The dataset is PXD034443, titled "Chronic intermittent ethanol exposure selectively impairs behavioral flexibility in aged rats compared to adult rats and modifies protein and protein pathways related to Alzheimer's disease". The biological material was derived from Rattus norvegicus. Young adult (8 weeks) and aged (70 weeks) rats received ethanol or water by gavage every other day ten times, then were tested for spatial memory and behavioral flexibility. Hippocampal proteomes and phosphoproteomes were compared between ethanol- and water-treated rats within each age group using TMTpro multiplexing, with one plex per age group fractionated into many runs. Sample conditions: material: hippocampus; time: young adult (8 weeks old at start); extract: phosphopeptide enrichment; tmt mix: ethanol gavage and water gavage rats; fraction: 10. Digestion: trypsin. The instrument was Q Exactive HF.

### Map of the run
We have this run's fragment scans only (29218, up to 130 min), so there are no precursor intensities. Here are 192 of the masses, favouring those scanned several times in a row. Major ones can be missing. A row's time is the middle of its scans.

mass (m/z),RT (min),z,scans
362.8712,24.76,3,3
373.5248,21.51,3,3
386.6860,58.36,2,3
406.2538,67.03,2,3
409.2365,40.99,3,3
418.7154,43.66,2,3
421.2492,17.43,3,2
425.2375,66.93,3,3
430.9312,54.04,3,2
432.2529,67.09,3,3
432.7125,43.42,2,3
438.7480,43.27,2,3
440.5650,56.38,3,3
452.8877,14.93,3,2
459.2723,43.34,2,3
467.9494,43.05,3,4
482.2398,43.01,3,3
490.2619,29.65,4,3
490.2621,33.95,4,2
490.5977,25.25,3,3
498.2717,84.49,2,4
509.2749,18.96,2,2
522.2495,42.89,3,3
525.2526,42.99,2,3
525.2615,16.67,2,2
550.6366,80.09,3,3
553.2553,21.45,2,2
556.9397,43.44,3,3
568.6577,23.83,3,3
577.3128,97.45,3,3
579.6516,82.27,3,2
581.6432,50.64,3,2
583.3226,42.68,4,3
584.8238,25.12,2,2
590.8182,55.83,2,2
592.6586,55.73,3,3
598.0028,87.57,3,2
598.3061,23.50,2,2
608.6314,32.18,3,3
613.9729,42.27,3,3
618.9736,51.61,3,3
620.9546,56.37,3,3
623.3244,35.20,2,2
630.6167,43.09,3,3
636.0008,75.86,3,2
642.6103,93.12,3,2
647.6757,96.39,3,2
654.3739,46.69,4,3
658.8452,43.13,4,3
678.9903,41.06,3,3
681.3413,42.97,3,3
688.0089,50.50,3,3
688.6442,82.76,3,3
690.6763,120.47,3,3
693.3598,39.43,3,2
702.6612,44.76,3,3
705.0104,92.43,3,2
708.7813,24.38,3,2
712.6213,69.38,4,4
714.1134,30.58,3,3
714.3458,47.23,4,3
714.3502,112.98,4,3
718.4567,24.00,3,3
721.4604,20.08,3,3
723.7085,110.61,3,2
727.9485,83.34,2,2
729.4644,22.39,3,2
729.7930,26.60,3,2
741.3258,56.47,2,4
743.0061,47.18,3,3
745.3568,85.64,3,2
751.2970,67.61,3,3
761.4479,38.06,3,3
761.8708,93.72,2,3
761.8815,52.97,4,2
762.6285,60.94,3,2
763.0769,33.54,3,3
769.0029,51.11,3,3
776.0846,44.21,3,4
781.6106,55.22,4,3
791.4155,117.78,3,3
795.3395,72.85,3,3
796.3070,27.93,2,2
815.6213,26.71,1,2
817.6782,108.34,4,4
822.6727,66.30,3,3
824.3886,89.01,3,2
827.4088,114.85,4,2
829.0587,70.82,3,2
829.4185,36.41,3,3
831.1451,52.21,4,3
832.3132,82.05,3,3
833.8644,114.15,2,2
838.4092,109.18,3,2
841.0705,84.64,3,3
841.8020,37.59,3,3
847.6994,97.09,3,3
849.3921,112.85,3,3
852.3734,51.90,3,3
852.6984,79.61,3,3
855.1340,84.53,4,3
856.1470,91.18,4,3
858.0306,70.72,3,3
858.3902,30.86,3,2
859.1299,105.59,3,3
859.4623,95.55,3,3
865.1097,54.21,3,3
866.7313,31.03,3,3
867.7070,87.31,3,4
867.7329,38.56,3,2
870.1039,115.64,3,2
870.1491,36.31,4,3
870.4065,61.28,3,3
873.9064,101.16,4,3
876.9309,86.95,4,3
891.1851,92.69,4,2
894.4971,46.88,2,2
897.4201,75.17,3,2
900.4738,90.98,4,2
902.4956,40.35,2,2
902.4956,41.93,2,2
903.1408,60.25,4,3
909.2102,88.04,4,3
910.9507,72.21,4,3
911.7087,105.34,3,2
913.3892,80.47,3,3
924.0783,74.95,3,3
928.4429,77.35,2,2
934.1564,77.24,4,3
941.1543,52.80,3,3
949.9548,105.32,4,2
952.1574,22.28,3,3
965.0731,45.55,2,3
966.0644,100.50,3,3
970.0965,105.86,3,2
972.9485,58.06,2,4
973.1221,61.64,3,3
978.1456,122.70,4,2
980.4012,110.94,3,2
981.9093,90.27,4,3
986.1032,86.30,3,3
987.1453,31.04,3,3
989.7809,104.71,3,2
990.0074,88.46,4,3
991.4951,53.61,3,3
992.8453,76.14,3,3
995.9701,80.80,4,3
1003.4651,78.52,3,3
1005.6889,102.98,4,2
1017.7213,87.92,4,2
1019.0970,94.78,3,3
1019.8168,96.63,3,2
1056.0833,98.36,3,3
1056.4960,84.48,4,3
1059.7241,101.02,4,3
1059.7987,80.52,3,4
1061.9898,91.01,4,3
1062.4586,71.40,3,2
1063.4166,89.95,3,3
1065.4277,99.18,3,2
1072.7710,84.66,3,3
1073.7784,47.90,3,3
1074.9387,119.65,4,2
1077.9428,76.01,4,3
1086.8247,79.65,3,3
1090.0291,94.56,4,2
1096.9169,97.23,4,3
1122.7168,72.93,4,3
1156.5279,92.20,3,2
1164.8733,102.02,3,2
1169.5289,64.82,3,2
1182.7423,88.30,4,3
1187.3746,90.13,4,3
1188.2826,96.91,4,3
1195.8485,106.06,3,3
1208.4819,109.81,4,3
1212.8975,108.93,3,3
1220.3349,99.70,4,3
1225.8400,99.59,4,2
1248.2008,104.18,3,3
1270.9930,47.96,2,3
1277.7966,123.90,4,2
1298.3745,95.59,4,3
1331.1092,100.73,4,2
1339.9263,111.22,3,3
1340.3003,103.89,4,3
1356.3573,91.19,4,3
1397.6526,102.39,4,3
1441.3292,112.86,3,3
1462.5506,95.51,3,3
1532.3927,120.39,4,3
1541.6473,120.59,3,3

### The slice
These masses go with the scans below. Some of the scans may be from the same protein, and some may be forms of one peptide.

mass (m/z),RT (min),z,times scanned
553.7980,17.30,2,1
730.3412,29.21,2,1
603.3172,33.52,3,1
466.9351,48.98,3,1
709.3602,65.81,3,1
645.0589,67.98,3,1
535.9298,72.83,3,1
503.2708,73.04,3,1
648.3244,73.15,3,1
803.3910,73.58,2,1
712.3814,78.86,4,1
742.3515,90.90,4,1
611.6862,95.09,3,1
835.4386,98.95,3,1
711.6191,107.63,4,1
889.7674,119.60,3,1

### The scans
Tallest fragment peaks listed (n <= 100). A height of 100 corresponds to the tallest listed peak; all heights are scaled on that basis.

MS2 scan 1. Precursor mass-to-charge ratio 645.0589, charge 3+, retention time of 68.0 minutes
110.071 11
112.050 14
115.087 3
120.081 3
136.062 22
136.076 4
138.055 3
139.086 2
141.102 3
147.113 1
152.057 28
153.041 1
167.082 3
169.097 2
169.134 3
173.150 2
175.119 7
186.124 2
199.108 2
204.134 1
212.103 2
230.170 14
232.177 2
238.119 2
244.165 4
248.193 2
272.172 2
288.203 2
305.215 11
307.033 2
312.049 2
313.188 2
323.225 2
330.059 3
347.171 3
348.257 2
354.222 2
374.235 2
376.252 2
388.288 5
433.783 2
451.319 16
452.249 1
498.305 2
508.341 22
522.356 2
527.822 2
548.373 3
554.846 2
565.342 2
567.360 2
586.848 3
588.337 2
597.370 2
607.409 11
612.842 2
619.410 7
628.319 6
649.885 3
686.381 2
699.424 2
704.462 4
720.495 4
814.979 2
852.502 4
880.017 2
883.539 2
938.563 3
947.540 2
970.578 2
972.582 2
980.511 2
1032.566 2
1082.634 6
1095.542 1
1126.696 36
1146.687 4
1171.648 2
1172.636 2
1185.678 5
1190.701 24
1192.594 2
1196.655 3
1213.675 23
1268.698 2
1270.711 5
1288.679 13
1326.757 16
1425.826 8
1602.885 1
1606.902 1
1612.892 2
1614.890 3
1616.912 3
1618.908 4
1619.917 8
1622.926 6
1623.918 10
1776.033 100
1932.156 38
Rank 1: [+304.2071]-K[+304.2071]EESMLVGK[+304.2071], probability 0.99
From: G protein-regulated inducer of neurite outgrowth 1 (Gprin1, A0A8I6AJM0)
Annotation: 305.215 = whole tag, 433.783 = b2(2+), 451.319 = y1, 498.305 = b3(2+), 508.341 = y2, 607.409 = y3, 720.495 = y4, 938.563 = y6, 1082.634 = b4, 1185.678 = a5, 1196.655 = y8, 1213.675 = b5, 1326.757 = b6, 1425.826 = b7

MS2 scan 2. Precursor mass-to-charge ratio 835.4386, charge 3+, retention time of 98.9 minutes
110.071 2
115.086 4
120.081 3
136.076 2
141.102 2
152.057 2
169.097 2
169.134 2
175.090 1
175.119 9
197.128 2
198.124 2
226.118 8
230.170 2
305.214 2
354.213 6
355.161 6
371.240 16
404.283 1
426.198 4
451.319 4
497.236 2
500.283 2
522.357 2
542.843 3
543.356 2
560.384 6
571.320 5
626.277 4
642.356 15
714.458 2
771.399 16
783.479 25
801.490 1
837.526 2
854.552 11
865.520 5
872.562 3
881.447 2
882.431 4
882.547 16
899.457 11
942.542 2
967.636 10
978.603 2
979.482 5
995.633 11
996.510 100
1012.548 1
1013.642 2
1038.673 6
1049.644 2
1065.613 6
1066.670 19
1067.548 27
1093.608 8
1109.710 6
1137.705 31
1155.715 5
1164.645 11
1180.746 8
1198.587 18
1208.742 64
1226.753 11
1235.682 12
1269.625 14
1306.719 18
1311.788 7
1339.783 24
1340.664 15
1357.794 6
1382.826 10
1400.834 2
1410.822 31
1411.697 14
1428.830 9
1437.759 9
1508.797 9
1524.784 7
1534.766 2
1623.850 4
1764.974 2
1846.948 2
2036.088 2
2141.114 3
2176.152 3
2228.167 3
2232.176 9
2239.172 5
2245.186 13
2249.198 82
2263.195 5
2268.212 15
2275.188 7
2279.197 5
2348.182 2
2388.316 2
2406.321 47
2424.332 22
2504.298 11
Rank 1: [+304.2071]-VRPGS[+79.9663]VLAAAMAPQEAAEPVR, probability 0.99
From: G protein-regulated inducer of neurite outgrowth 1 (Gprin1, A0A8I6AJM0)
Annotation: 141.102 = int. AP-CO, 169.097 = int. AP, 169.134 = int. PV-CO, 175.119 = y1, 197.128 = int. PV, 198.124 = int. PQ-CO, 226.118 = int. PQ, 305.214 = whole tag, 354.213 = y3-NH3, 355.161 = int. PQE, 371.240 = y3, 404.283 = b1, 426.198 = int. APQE, 497.236 = int. PQEAA, 500.283 = y4, 543.356 = b2-NH3, 560.384 = b2, 571.320 = y5, 626.277 = int. PQEAAE, 642.356 = y6, 714.458 = b4, 771.399 = y7, 783.479 = b5-H3PO4, 881.447 = b5, 882.431 = y8-NH3, 882.547 = b6-H3PO4, 899.457 = y8, 979.482 = y9-NH3, 995.633 = b7-H3PO4, 996.510 = y9, 1065.613 = a7, 1066.670 = b8-H3PO4, 1067.548 = y10, 1093.608 = b7, 1137.705 = b9-H3PO4, 1164.645 = b8, 1198.587 = y11, 1208.742 = b10-H3PO4, 1235.682 = b9, 1269.625 = y12, 1306.719 = b10, 1339.783 = b11-H3PO4, 1340.664 = y13, 1410.822 = b12-H3PO4, 1411.697 = y14, 1437.759 = b11, 1508.797 = b12, 1524.784 = y15, 1623.850 = y16, 1764.974 = b15-H3PO4, 1846.948 = y19-H3PO4, 2036.088 = b18-H3PO4, 2504.298 = precursor

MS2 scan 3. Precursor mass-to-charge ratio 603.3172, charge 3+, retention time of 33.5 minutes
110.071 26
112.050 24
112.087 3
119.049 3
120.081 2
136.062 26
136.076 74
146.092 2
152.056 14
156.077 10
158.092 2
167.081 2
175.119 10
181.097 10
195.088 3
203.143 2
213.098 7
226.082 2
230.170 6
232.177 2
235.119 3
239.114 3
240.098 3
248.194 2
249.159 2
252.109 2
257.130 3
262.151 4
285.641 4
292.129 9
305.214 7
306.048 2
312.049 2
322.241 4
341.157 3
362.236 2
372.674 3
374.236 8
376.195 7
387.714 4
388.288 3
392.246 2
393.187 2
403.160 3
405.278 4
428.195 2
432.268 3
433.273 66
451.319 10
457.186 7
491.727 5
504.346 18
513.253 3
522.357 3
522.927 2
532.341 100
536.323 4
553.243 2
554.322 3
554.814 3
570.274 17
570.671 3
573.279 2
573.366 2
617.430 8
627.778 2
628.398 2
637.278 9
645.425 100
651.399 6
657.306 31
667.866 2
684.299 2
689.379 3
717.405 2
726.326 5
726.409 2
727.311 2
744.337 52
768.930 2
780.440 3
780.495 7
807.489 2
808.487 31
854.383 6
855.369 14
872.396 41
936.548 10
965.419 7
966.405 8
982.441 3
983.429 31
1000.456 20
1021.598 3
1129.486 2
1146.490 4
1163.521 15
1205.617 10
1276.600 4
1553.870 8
Rank 1: [+304.2071]-QVLYQQSSGHNSR, probability 0.99
From: Mammalian ependymin-related protein 1 (Epdr1, Q5XII0)
Annotation: 110.071 = imm. H, 112.087 = imm. R-NH3, 136.076 = imm. Y, 158.092 = y1-NH3, 175.119 = y1, 195.088 = int. GH, 252.109 = int. HN, 257.130 = y4(2+), 262.151 = y2, 285.641 = y5(2+), 292.129 = int. YQ, 305.214 = whole tag, 372.674 = y7(2+), 376.195 = y3, 405.278 = a1, 433.273 = b1, 491.727 = y9-H2O(2+), 504.346 = a2, 513.253 = y4, 532.341 = b2, 553.243 = y5-NH3, 570.274 = y5, 617.430 = a3, 628.398 = b3-NH3, 645.425 = b3, 657.306 = y6, 726.326 = y7-H2O, 727.311 = y7-NH3, 744.337 = y7, 780.495 = a4, 808.487 = b4, 854.383 = y8-H2O, 855.369 = y8-NH3, 872.396 = y8, 936.548 = b5, 982.441 = y9-H2O, 983.429 = y9-NH3, 1000.456 = y9, 1146.490 = y10-NH3, 1163.521 = y10, 1276.600 = y11

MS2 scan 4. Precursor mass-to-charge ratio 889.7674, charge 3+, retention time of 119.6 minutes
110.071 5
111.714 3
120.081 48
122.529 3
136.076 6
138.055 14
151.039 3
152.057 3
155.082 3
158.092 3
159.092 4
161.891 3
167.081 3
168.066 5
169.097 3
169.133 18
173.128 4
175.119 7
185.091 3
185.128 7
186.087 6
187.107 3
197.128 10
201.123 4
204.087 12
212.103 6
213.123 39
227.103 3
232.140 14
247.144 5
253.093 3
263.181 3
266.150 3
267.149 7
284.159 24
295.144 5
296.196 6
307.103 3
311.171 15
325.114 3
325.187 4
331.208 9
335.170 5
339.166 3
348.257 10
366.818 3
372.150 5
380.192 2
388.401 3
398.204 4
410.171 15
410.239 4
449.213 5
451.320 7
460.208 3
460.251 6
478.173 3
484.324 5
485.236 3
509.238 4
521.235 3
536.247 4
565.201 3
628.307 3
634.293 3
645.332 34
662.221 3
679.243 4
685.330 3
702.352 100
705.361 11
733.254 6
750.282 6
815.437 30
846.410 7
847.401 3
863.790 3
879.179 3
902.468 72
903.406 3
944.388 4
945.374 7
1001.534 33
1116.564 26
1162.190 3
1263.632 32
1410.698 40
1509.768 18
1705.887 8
Rank 1: [+42.0106]-AVANSS[+79.9663]PVNPVVFFDVSIGGQEVGR, probability 0.90; [+42.0106]-AVANS[+79.9663]SPVNPVVFFDVSIGGQEVGR, probability 0.10
The peaks do not settle the modification site.
From: Peptidyl-prolyl cis-trans isomerase (Ppih, A0A8I5Y5S4)
Annotation (first sequence): 120.081 = imm. F, 158.092 = y1-NH3, 169.097 = int. VS-H2O, 169.133 = int. PV-CO, 173.128 = int. SI-CO, 175.119 = y1, 185.128 = a2, 186.087 = int. AN, 187.107 = int. VS, 197.128 = int. PV, 201.123 = int. SI, 212.103 = int. NP, 213.123 = b2, 232.140 = y2, 247.144 = int. VF, 266.150 = b3-H2O, 267.149 = int. FF-CO, 284.159 = b3, 295.144 = int. FF, 296.196 = int. PVV, 311.171 = int. PVN, 331.208 = y3, 372.150 = int. GGQE, 380.192 = b4-H2O, 398.204 = b4, 410.171 = int. FFD, 410.239 = int. VNPV, 460.251 = y4, 478.173 = int. S[+79.9663]PVN, 485.236 = b5, 509.238 = int. VFFD, 628.307 = y6-NH3, 645.332 = y6, 685.330 = y7-NH3, 702.352 = y7, 705.361 = int. PVVFFD, 815.437 = y8, 902.468 = y9, 944.388 = b9-H2O, 945.374 = b9-NH3, 1001.534 = y10, 1116.564 = y11, 1263.632 = y12, 1410.698 = y13, 1509.768 = y14, 1705.887 = y16

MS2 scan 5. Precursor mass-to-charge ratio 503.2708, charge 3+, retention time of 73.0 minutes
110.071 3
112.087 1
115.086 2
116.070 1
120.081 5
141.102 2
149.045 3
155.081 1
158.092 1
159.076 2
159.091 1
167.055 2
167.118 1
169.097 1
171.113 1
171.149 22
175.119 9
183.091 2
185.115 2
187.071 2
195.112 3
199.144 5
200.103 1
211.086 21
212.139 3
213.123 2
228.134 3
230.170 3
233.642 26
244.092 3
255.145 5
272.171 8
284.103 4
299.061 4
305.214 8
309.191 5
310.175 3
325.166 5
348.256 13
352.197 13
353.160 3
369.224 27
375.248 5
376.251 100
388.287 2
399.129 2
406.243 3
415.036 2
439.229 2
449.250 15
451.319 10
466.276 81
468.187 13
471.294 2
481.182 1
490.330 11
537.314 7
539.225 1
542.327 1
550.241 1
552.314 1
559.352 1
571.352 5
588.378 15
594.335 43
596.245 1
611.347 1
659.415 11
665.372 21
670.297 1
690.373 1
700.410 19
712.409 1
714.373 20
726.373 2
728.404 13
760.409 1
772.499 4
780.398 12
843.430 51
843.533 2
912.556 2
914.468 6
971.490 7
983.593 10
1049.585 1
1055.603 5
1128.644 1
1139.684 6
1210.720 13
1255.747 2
Rank 1: [+304.2071]-APS[-18.0106]WDAGAPPPR, probability 0.85
From: G protein-regulated inducer of neurite outgrowth 1 (Gprin1, A0A8I6AJM0)
Annotation: 112.087 = imm. R-NH3, 141.102 = int. AP-CO, 158.092 = y1-NH3, 159.076 = int. DA-CO, 159.091 = imm. W, 167.118 = int. PP-CO, 169.097 = int. AP, 175.119 = y1, 185.115 = y3(2+), 187.071 = int. DA, 195.112 = int. PP, 200.103 = int. AGA, 233.642 = y4(2+), 244.092 = int. DAG, 255.145 = y2-NH3, 272.171 = y2, 305.214 = whole tag, 348.256 = a1, 352.197 = y3-NH3, 353.160 = int. PS[-18.0106]W, 369.224 = y3, 376.251 = b1, 449.250 = y4-NH3, 466.276 = y4, 468.187 = int. PS[-18.0106]WD, 537.314 = y5, 539.225 = int. PS[-18.0106]WDA, 542.327 = b3, 594.335 = y6, 596.245 = int. PS[-18.0106]WDAG, 665.372 = y7, 700.410 = a4, 728.404 = b4, 780.398 = y8, 843.430 = b5, 914.468 = b6, 971.490 = b7

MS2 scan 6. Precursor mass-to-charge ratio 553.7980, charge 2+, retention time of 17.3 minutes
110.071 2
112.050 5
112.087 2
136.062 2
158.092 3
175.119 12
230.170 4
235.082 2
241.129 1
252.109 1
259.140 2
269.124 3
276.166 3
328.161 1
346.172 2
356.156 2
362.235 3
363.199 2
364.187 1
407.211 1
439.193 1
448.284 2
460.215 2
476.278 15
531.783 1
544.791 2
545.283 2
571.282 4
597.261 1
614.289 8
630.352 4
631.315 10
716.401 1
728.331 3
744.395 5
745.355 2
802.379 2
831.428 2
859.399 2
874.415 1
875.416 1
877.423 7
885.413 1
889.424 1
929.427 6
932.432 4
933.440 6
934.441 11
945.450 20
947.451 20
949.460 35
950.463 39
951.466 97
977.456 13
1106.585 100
Rank 1: [+304.2071]-GNPGNSTR, probability 0.99
From: G protein-regulated inducer of neurite outgrowth 1 (Gprin1, A0A8I6AJM0)
Annotation: 112.087 = imm. R-NH3, 158.092 = y1-NH3, 175.119 = y1, 259.140 = y2-NH3, 276.166 = y2, 346.172 = y3-NH3, 362.235 = b1, 363.199 = y3, 448.284 = a2, 460.215 = y4-NH3, 476.278 = b2, 544.791 = precursor-H2O(2+), 545.283 = precursor-NH3(2+), 614.289 = y6-NH3, 630.352 = b4, 631.315 = y6, 716.401 = a5, 728.331 = y7-NH3, 744.395 = b5, 745.355 = y7, 831.428 = b6, 1106.585 = precursor

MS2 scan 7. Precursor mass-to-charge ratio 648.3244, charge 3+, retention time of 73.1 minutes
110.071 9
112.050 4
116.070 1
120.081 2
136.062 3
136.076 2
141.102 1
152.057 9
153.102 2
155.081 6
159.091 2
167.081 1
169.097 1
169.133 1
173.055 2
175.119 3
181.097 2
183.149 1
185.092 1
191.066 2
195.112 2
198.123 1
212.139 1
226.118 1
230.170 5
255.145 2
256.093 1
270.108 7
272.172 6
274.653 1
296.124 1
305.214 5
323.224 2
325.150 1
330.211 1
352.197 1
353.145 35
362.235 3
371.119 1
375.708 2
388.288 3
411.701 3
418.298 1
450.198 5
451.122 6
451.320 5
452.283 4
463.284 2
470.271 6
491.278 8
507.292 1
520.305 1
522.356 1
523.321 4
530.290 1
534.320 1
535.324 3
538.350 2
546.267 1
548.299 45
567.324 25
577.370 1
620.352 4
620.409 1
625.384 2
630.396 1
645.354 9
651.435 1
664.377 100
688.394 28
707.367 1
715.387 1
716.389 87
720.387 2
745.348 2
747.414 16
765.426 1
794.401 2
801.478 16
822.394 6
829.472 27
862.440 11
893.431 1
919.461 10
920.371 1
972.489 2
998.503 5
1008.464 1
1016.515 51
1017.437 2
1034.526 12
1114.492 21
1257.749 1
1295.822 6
Rank 1: [+304.2071]-GEGPAIPGDT[+79.9663]PPPTPR, probability 0.99
From: PTPRF interacting protein alpha 3 (Ppfia3, A0A8I5XV57)
Annotation: 141.102 = int. PA-CO, 155.081 = int. GP, 169.097 = int. PA, 173.055 = int. GD, 175.119 = y1, 195.112 = int. PP, 226.118 = int. GPA, 255.145 = y2-NH3, 270.108 = int. PGD, 272.172 = y2, 305.214 = whole tag, 362.235 = b1, 451.122 = int. PGDT[+79.9663], 463.284 = a2, 470.271 = y4, 491.278 = b2, 520.305 = a3, 530.290 = b3-H2O, 548.299 = b3, 567.324 = y5, 645.354 = b4, 664.377 = y6, 688.394 = a5, 716.389 = b5, 747.414 = y7-H3PO4, 801.478 = a6, 829.472 = b6, 862.440 = y8-H3PO4, 919.461 = y9-H3PO4, 1016.515 = y10-H3PO4, 1017.437 = y9, 1114.492 = y10

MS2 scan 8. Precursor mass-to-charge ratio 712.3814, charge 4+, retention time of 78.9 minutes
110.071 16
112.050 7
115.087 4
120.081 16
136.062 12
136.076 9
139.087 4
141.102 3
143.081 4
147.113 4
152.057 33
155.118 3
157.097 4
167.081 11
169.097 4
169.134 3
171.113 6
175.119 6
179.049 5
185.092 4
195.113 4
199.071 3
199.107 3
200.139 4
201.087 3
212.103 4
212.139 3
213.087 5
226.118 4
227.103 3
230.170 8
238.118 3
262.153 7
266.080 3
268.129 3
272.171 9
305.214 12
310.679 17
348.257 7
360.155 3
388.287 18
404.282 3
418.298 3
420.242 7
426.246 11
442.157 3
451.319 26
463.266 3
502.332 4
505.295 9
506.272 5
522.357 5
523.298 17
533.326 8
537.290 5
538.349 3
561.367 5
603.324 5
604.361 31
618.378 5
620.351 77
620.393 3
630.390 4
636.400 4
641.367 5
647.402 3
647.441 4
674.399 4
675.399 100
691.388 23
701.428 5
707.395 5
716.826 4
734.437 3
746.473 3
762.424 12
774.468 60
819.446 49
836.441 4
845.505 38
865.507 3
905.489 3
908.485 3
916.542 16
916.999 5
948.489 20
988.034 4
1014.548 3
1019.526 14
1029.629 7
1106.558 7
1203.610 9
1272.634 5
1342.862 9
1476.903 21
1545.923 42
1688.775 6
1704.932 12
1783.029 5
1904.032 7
Rank 1: [+304.2071]-DLAAVAAQK[+304.2071]S[+79.9663]PSAEGAAPPPGPR, probability 0.99
From: G protein-regulated inducer of neurite outgrowth 1 (Gprin1, A0A8I6AJM0)
Annotation: 115.087 = int. AA-CO, 141.102 = int. AP-CO, 143.081 = int. AA, 157.097 = int. PS-CO, 167.081 = int. PS-H2O, 169.097 = int. AP, 171.113 = int. AV, 175.119 = y1, 185.092 = int. PS, 195.113 = int. PP, 201.087 = int. AE, 262.153 = y5(2+), 272.171 = y2, 305.214 = whole tag, 310.679 = y6(2+), 420.242 = b1, 426.246 = y4, 506.272 = y5-NH3, 523.298 = y5, 533.326 = b2, 561.367 = int. QK[+304.2071], 603.324 = y6-NH3, 604.361 = b3, 620.351 = y6, 647.402 = a4, 675.399 = b4, 691.388 = y7, 746.473 = a5, 762.424 = y8, 774.468 = b5, 819.446 = y9, 845.505 = b6, 865.507 = b12-H3PO4(2+), 905.489 = b12-H2O(2+), 916.542 = b7, 916.999 = y16-H3PO4(2+), 948.489 = y10, 988.034 = y18-H3PO4(2+), 1019.526 = y11, 1106.558 = y12, 1203.610 = y13, 1272.634 = y14-H3PO4, 1476.903 = b9, 1545.923 = b10-H3PO4, 1704.932 = y15-H3PO4, 1904.032 = y17-H3PO4

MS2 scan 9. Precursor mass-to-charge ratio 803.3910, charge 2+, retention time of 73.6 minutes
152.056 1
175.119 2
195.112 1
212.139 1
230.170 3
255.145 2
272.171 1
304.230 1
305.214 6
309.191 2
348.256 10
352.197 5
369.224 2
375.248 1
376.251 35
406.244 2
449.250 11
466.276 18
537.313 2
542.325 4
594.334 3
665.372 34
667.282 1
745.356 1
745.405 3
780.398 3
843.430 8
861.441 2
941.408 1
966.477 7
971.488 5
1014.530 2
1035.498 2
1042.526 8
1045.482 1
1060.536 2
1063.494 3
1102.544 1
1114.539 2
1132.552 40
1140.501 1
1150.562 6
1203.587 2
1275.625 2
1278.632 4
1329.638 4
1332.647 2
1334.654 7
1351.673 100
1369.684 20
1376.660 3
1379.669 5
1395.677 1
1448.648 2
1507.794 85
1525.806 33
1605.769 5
Compared with scan 5, the neutral mass is about 97.98 Da heavier. Shared peaks include scan 5's y1, y2, y3, y4, y5, y6, y7 and y8. Shifted by that mass: that scan's b5 to 941.408.
Rank 1: [+304.2071]-APS[+79.9663]WDAGAPPPR, probability 0.99
From: G protein-regulated inducer of neurite outgrowth 1 (Gprin1, A0A8I6AJM0)
Annotation: 175.119 = y1, 255.145 = y2-NH3, 272.171 = y2, 305.214 = whole tag, 348.256 = a1, 352.197 = y3-NH3, 369.224 = y3, 376.251 = b1, 449.250 = y4-NH3, 466.276 = y4, 537.313 = y5, 542.325 = b3-H3PO4, 594.334 = y6, 665.372 = y7, 780.398 = y8, 843.430 = b5-H3PO4, 941.408 = b5, 966.477 = y9, 971.488 = b7-H3PO4, 1035.498 = y10-H3PO4, 1042.526 = b8-H3PO4, 1132.552 = y11-H3PO4, 1140.501 = b8, 1605.769 = precursor

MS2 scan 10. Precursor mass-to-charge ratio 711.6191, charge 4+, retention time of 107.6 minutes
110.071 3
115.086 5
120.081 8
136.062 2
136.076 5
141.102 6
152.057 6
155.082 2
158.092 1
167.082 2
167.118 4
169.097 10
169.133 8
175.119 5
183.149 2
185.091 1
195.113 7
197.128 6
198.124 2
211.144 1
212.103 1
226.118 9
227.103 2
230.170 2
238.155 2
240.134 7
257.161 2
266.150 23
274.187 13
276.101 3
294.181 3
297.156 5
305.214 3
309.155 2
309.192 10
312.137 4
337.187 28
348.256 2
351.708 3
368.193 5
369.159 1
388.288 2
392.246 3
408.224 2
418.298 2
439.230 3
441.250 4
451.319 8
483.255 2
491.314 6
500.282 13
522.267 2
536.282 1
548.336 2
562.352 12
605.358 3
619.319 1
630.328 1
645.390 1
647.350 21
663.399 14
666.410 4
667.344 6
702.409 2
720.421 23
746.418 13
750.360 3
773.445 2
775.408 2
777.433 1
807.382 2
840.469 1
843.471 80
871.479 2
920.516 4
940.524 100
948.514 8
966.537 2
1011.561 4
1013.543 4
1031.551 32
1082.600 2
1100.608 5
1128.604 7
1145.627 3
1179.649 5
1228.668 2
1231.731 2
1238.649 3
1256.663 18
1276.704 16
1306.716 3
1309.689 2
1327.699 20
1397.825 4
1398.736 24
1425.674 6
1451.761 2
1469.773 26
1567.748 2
Rank 1: [+304.2071]-SVATGPMT[+79.9663]PQAAAPPAAPPVFPEVR, probability 0.99
From: G protein-regulated inducer of neurite outgrowth 1 (Gprin1, A0A8I6AJM0)
Annotation: 120.081 = imm. F, 141.102 = int. AP-CO, 155.082 = int. GP, 158.092 = y1-NH3, 167.118 = int. PP-CO, 169.097 = int. AP, 169.133 = int. PV-CO, 175.119 = y1, 195.113 = int. PP, 197.128 = int. PV, 198.124 = int. PQ-CO, 226.118 = int. PQ, 227.103 = int. PE, 240.134 = int. AAP, 257.161 = y2-NH3, 266.150 = int. APP, 274.187 = y2, 294.181 = int. PPV, 297.156 = int. PQA, 305.214 = whole tag, 337.187 = int. AAPP, 368.193 = int. PQAA, 392.246 = b1, 439.230 = int. PQAAA, 441.250 = int. PPVF, 483.255 = y4-NH3, 491.314 = b2, 500.282 = y4, 536.282 = int. PQAAAP, 562.352 = b3, 630.328 = y5-NH3, 645.390 = b4-H2O, 647.350 = y5, 663.399 = b4, 667.344 = int. PPVFPE, 702.409 = b5-H2O, 720.421 = b5, 746.418 = y6, 843.471 = y7, 920.516 = a7, 940.524 = y8, 948.514 = b7, 1011.561 = y9, 1031.551 = b8-H3PO4, 1082.600 = y10, 1128.604 = b9-H3PO4, 1179.649 = y11, 1256.663 = b10-H3PO4, 1276.704 = y12, 1327.699 = b11-H3PO4, 1398.736 = b12-H3PO4, 1425.674 = b11, 1469.773 = b13-H3PO4, 1567.748 = b13

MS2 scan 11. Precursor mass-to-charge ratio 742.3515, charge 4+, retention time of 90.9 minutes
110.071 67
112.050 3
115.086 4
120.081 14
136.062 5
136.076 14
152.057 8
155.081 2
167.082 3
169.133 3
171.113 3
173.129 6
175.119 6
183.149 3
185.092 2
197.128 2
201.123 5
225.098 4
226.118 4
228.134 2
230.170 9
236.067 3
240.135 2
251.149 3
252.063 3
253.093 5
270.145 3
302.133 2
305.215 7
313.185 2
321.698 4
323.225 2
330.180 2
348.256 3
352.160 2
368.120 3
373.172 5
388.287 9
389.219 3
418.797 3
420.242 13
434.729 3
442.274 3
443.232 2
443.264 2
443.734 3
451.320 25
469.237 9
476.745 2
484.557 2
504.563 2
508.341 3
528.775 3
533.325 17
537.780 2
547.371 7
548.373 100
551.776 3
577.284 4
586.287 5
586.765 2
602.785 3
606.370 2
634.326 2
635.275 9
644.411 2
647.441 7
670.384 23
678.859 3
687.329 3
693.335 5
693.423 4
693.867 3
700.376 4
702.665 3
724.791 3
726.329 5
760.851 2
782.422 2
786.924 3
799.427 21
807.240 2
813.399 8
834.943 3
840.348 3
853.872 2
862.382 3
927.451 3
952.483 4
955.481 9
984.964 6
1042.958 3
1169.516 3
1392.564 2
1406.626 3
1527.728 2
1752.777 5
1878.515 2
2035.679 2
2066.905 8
Rank 1: [+304.2071]-DLHES[+79.9663]SFS[+79.9663]LSGSQIDDHVPK[+304.2071], probability 0.45; [+304.2071]-DLHESS[+79.9663]FS[+79.9663]LSGSQIDDHVPK[+304.2071], probability 0.45
The peaks do not settle the modification site.
From: Dihydropyrimidinase-related protein 5 (Dpysl5, Q9JHU0)
Annotation (first sequence): 110.071 = imm. H, 120.081 = imm. F, 169.133 = int. VP-CO, 173.129 = int. LS-CO, 197.128 = int. VP, 201.123 = int. LS, 225.098 = int. DH-CO, 251.149 = int. LH, 253.093 = int. DH, 305.215 = whole tag, 352.160 = int. DHV, 368.120 = int. S[+79.9663]LS, 420.242 = b1, 434.729 = b5-H3PO4(2+), 451.320 = y1, 533.325 = b2, 548.373 = y2, 551.776 = b7-H3PO4(2+), 635.275 = b8-H3PO4(2+), 647.441 = y3, 670.384 = b3, 700.376 = y10(2+), 799.427 = b4, 834.943 = y13-H3PO4(2+), 955.481 = b6-H3PO4, 1042.958 = b16-H3PO4(2+)

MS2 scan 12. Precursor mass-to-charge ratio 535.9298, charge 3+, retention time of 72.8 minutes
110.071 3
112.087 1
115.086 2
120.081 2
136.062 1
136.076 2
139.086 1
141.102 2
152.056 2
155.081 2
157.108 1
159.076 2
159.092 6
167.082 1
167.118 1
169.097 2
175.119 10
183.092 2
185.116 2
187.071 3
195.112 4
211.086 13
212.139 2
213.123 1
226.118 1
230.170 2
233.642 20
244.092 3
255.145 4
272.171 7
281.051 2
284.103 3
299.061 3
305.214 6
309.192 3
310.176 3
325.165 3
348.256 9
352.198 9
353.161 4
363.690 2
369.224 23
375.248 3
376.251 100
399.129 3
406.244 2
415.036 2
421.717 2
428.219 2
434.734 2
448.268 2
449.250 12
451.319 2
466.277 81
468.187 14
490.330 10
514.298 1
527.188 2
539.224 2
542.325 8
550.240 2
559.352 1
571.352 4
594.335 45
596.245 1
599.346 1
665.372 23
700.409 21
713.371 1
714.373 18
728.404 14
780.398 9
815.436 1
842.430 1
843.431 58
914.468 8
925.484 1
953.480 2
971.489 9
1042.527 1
Same neutral mass as scan 9, at another charge. Recurring here: scan 9's b1, y1, y2, y3, y4, y6, y7 and y8.
Rank 1: [+304.2071]-APS[+79.9663]WDAGAPPPR, probability 0.99
From: G protein-regulated inducer of neurite outgrowth 1 (Gprin1, A0A8I6AJM0)
Annotation: 112.087 = imm. R-NH3, 141.102 = int. AP-CO, 157.108 = y1-H2O, 159.076 = int. DA-CO, 159.092 = imm. W, 167.118 = int. PP-CO, 169.097 = int. AP, 175.119 = y1, 185.116 = y3(2+), 187.071 = int. DA, 195.112 = int. PP, 226.118 = int. GAP, 233.642 = y4(2+), 244.092 = int. DAG, 255.145 = y2-NH3, 272.171 = y2, 305.214 = whole tag, 348.256 = a1, 352.198 = y3-NH3, 369.224 = y3, 376.251 = b1, 448.268 = y4-H2O, 449.250 = y4-NH3, 466.277 = y4, 542.325 = b3-H3PO4, 594.335 = y6, 665.372 = y7, 728.404 = b4-H3PO4, 780.398 = y8, 843.431 = b5-H3PO4, 914.468 = b6-H3PO4, 971.489 = b7-H3PO4, 1042.527 = b8-H3PO4

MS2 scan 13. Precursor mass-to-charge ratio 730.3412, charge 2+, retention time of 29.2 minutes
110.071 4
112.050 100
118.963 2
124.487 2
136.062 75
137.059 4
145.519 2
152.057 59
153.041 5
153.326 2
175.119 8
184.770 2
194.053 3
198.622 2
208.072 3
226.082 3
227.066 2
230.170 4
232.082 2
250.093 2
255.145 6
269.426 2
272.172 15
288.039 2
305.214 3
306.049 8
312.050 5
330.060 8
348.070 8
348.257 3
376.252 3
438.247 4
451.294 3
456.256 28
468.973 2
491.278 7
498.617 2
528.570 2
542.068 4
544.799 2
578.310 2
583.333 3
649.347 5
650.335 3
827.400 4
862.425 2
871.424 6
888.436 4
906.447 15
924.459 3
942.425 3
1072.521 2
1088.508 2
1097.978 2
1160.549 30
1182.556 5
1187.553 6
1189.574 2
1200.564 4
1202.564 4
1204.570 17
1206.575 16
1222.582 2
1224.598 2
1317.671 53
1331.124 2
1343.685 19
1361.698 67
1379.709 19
Rank 1: [+304.2071]-ADSASTS[+79.9663]PSPR, probability 0.60; [+304.2071]-ADSASTSPS[+79.9663]PR, probability 0.10; [+304.2071]-ADSAS[+79.9663]TSPSPR, probability 0.10
The peaks do not settle the modification site.
From: G protein-regulated inducer of neurite outgrowth 1 (Gprin1, A0A8I6AJM0)
Annotation (first sequence): 175.119 = y1, 255.145 = y2-NH3, 272.172 = y2, 305.214 = whole tag, 348.257 = a1, 376.252 = b1, 438.247 = y4-H2O, 456.256 = y4, 491.278 = b2, 578.310 = b3, 649.347 = b4, 871.424 = y9-H3PO4, 906.447 = b7-H3PO4

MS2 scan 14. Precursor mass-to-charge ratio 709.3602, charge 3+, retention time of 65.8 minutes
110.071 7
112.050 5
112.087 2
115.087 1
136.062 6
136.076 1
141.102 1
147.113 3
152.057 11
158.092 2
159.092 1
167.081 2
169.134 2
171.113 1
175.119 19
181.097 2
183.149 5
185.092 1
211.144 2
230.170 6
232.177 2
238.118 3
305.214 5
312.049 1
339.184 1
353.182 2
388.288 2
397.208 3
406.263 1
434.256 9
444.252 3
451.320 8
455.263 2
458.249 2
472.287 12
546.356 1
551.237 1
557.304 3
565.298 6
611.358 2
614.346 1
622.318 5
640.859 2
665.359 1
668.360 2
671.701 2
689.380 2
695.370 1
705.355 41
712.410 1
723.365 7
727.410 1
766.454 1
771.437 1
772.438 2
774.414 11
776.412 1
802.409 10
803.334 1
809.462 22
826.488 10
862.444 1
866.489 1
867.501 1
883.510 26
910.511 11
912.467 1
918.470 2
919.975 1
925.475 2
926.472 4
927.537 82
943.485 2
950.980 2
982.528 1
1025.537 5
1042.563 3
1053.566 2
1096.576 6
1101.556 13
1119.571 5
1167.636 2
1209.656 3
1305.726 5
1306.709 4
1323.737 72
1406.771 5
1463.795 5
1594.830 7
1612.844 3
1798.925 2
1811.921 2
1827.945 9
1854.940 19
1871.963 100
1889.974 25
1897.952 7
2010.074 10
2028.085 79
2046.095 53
Rank 1: [+304.2071]-EMGT[+79.9663]PLADTPTRPVTR, probability 0.99
From: Dihydropyrimidinase-related protein 5 (Dpysl5, Q9JHU0)
Annotation: 112.087 = imm. R-NH3, 158.092 = y1-NH3, 175.119 = y1, 183.149 = int. PL-CO, 211.144 = int. PL, 305.214 = whole tag, 397.208 = int. PLAD, 406.263 = a1, 434.256 = b1, 455.263 = y4-NH3, 472.287 = y4, 557.304 = y10(2+), 565.298 = b2, 611.358 = y5-NH3, 622.318 = b3, 705.355 = b4-H3PO4, 712.410 = y6-NH3, 802.409 = b5-H3PO4, 803.334 = b4, 809.462 = y7-NH3, 826.488 = y7, 910.511 = y8-NH3, 927.537 = y8, 1025.537 = y9-NH3, 1042.563 = y9, 1096.576 = y10-NH3, 1101.556 = b8-H3PO4, 1209.656 = y11-NH3, 1305.726 = y12-H2O, 1306.709 = y12-NH3, 1323.737 = y12, 1406.771 = y13-H3PO4, 1463.795 = y14-H3PO4, 1594.830 = y15-H3PO4

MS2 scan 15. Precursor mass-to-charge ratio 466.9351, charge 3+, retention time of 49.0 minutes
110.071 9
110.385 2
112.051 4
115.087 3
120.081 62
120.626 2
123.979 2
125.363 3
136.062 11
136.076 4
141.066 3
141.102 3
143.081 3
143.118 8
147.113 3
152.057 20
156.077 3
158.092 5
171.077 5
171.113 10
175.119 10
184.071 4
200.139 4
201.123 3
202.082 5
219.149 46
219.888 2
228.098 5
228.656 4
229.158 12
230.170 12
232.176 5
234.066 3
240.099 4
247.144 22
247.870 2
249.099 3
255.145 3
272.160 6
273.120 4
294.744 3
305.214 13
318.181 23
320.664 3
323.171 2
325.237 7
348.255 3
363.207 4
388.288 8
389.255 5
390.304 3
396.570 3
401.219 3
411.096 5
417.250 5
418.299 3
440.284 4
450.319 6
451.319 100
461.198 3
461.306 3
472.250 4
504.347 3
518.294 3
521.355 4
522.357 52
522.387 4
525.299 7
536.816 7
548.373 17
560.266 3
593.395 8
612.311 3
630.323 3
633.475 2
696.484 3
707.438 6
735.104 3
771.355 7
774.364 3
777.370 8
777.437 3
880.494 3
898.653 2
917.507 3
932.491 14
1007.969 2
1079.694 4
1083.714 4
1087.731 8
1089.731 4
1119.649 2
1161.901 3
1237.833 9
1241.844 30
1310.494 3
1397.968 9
Rank 1: FVAVTSSNAAK[+304.2071], probability 0.99
From: Dihydropyrimidinase-related protein 5 (Dpysl5, Q9JHU0)
Annotation: 115.087 = int. AA-CO, 120.081 = imm. F, 143.081 = int. AA, 143.118 = int. VA-CO, 171.113 = int. VA, 184.071 = int. SN-H2O, 201.123 = int. VT, 202.082 = int. SN, 219.149 = a2, 247.144 = b2, 272.160 = int. AVT, 273.120 = int. SNA, 305.214 = whole tag, 318.181 = b3, 389.255 = a4, 417.250 = b4, 451.319 = y1, 504.347 = y2-H2O, 518.294 = b5, 522.357 = y2, 593.395 = y3, 707.438 = y4, 777.437 = y5-NH3

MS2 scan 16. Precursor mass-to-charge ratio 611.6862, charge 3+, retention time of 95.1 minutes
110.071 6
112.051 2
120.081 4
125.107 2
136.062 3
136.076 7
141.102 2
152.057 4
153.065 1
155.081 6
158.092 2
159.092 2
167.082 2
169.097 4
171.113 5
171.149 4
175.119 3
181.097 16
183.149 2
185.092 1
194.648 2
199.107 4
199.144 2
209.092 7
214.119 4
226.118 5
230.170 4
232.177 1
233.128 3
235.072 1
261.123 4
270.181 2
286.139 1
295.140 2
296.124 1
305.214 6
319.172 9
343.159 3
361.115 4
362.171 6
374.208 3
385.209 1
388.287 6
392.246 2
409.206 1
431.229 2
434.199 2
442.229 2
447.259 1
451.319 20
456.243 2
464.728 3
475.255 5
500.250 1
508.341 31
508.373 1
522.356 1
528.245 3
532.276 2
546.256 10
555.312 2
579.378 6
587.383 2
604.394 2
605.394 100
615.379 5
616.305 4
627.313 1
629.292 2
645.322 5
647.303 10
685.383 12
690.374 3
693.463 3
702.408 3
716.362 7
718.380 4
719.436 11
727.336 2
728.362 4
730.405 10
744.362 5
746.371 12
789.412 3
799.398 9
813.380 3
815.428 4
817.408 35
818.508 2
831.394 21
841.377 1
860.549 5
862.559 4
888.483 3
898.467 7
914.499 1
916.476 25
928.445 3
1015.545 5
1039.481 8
Rank 1: TPYLGDVAVVVNPGK[+304.2071], probability 0.99
From: Dihydropyrimidinase-related protein 5 (Dpysl5, Q9JHU0)
Annotation: 136.076 = imm. Y, 155.081 = int. PG, 171.113 = a2, 171.149 = int. VV-CO, 181.097 = b2-H2O, 199.107 = b2, 199.144 = int. VV, 214.119 = int. VN, 233.128 = int. PY-CO, 261.123 = int. PY, 270.181 = int. VAV, 286.139 = int. LGD, 305.214 = whole tag, 343.159 = int. GDVA, 362.171 = b3, 374.208 = int. PYL, 385.209 = int. LGDV, 431.229 = int. PYLG, 447.259 = a4, 451.319 = y1, 475.255 = b4, 508.341 = y2, 532.276 = b5, 546.256 = int. PYLGD, 587.383 = y3-H2O, 605.394 = y3, 629.292 = b6-H2O, 645.322 = int. PYLGDV, 647.303 = b6, 702.408 = y4-NH3, 718.380 = a7, 719.436 = y4, 728.362 = b7-H2O, 746.371 = b7, 789.412 = a8, 799.398 = b8-H2O, 817.408 = b8, 818.508 = y5, 888.483 = a9, 898.467 = b9-H2O, 916.476 = b9, 1015.545 = b10

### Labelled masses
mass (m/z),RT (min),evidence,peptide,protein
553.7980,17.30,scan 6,[+304.2071]-GNPGNSTR,Gprin1
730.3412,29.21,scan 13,[+304.2071]-ADSASTS[+79.9663]PSPR (site uncertain),Gprin1
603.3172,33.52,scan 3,[+304.2071]-QVLYQQSSGHNSR,Epdr1
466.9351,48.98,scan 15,FVAVTSSNAAK[+304.2071],Dpysl5
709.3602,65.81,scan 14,[+304.2071]-EMGT[+79.9663]PLADTPTRPVTR,Dpysl5
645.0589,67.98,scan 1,[+304.2071]-K[+304.2071]EESMLVGK[+304.2071],Gprin1
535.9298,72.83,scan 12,[+304.2071]-APS[+79.9663]WDAGAPPPR,Gprin1
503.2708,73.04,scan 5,[+304.2071]-APS[-18.0106]WDAGAPPPR,Gprin1
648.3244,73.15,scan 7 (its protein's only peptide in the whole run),[+304.2071]-GEGPAIPGDT[+79.9663]PPPTPR,Ppfia3 (rests on one peptide)
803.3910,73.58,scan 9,[+304.2071]-APS[+79.9663]WDAGAPPPR,Gprin1
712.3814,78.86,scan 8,[+304.2071]-DLAAVAAQK[+304.2071]S[+79.9663]PSAEGAAPPPGPR,Gprin1
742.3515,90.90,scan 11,[+304.2071]-DLHES[+79.9663]SFS[+79.9663]LSGSQIDDHVPK[+304.2071] (site uncertain),Dpysl5
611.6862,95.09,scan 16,TPYLGDVAVVVNPGK[+304.2071],Dpysl5
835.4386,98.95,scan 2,[+304.2071]-VRPGS[+79.9663]VLAAAMAPQEAAEPVR,Gprin1
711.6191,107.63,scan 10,[+304.2071]-SVATGPMT[+79.9663]PQAAAPPAAPPVFPEVR,Gprin1
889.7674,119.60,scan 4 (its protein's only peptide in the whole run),[+42.0106]-AVANSS[+79.9663]PVNPVVFFDVSIGGQEVGR (site uncertain),Ppih (rests on one peptide)

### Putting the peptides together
- Scans 1, 2, 5, 6, 8, 9, 10, 12 and 13: 7 peptides of G protein-regulated inducer of neurite outgrowth 1 (Gprin1, A0A8I6AJM0). These scans cover residues 123-131, 530-537, 598-608, 666-688, 696-707 and 772-817 of its 914 residues.
- Scans 11, 14, 15 and 16: 4 peptides of Dihydropyrimidinase-related protein 5 (Dpysl5, Q9JHU0). These scans cover residues 373-383, 490-504, 506-521 and 527-546 of its 564 residues.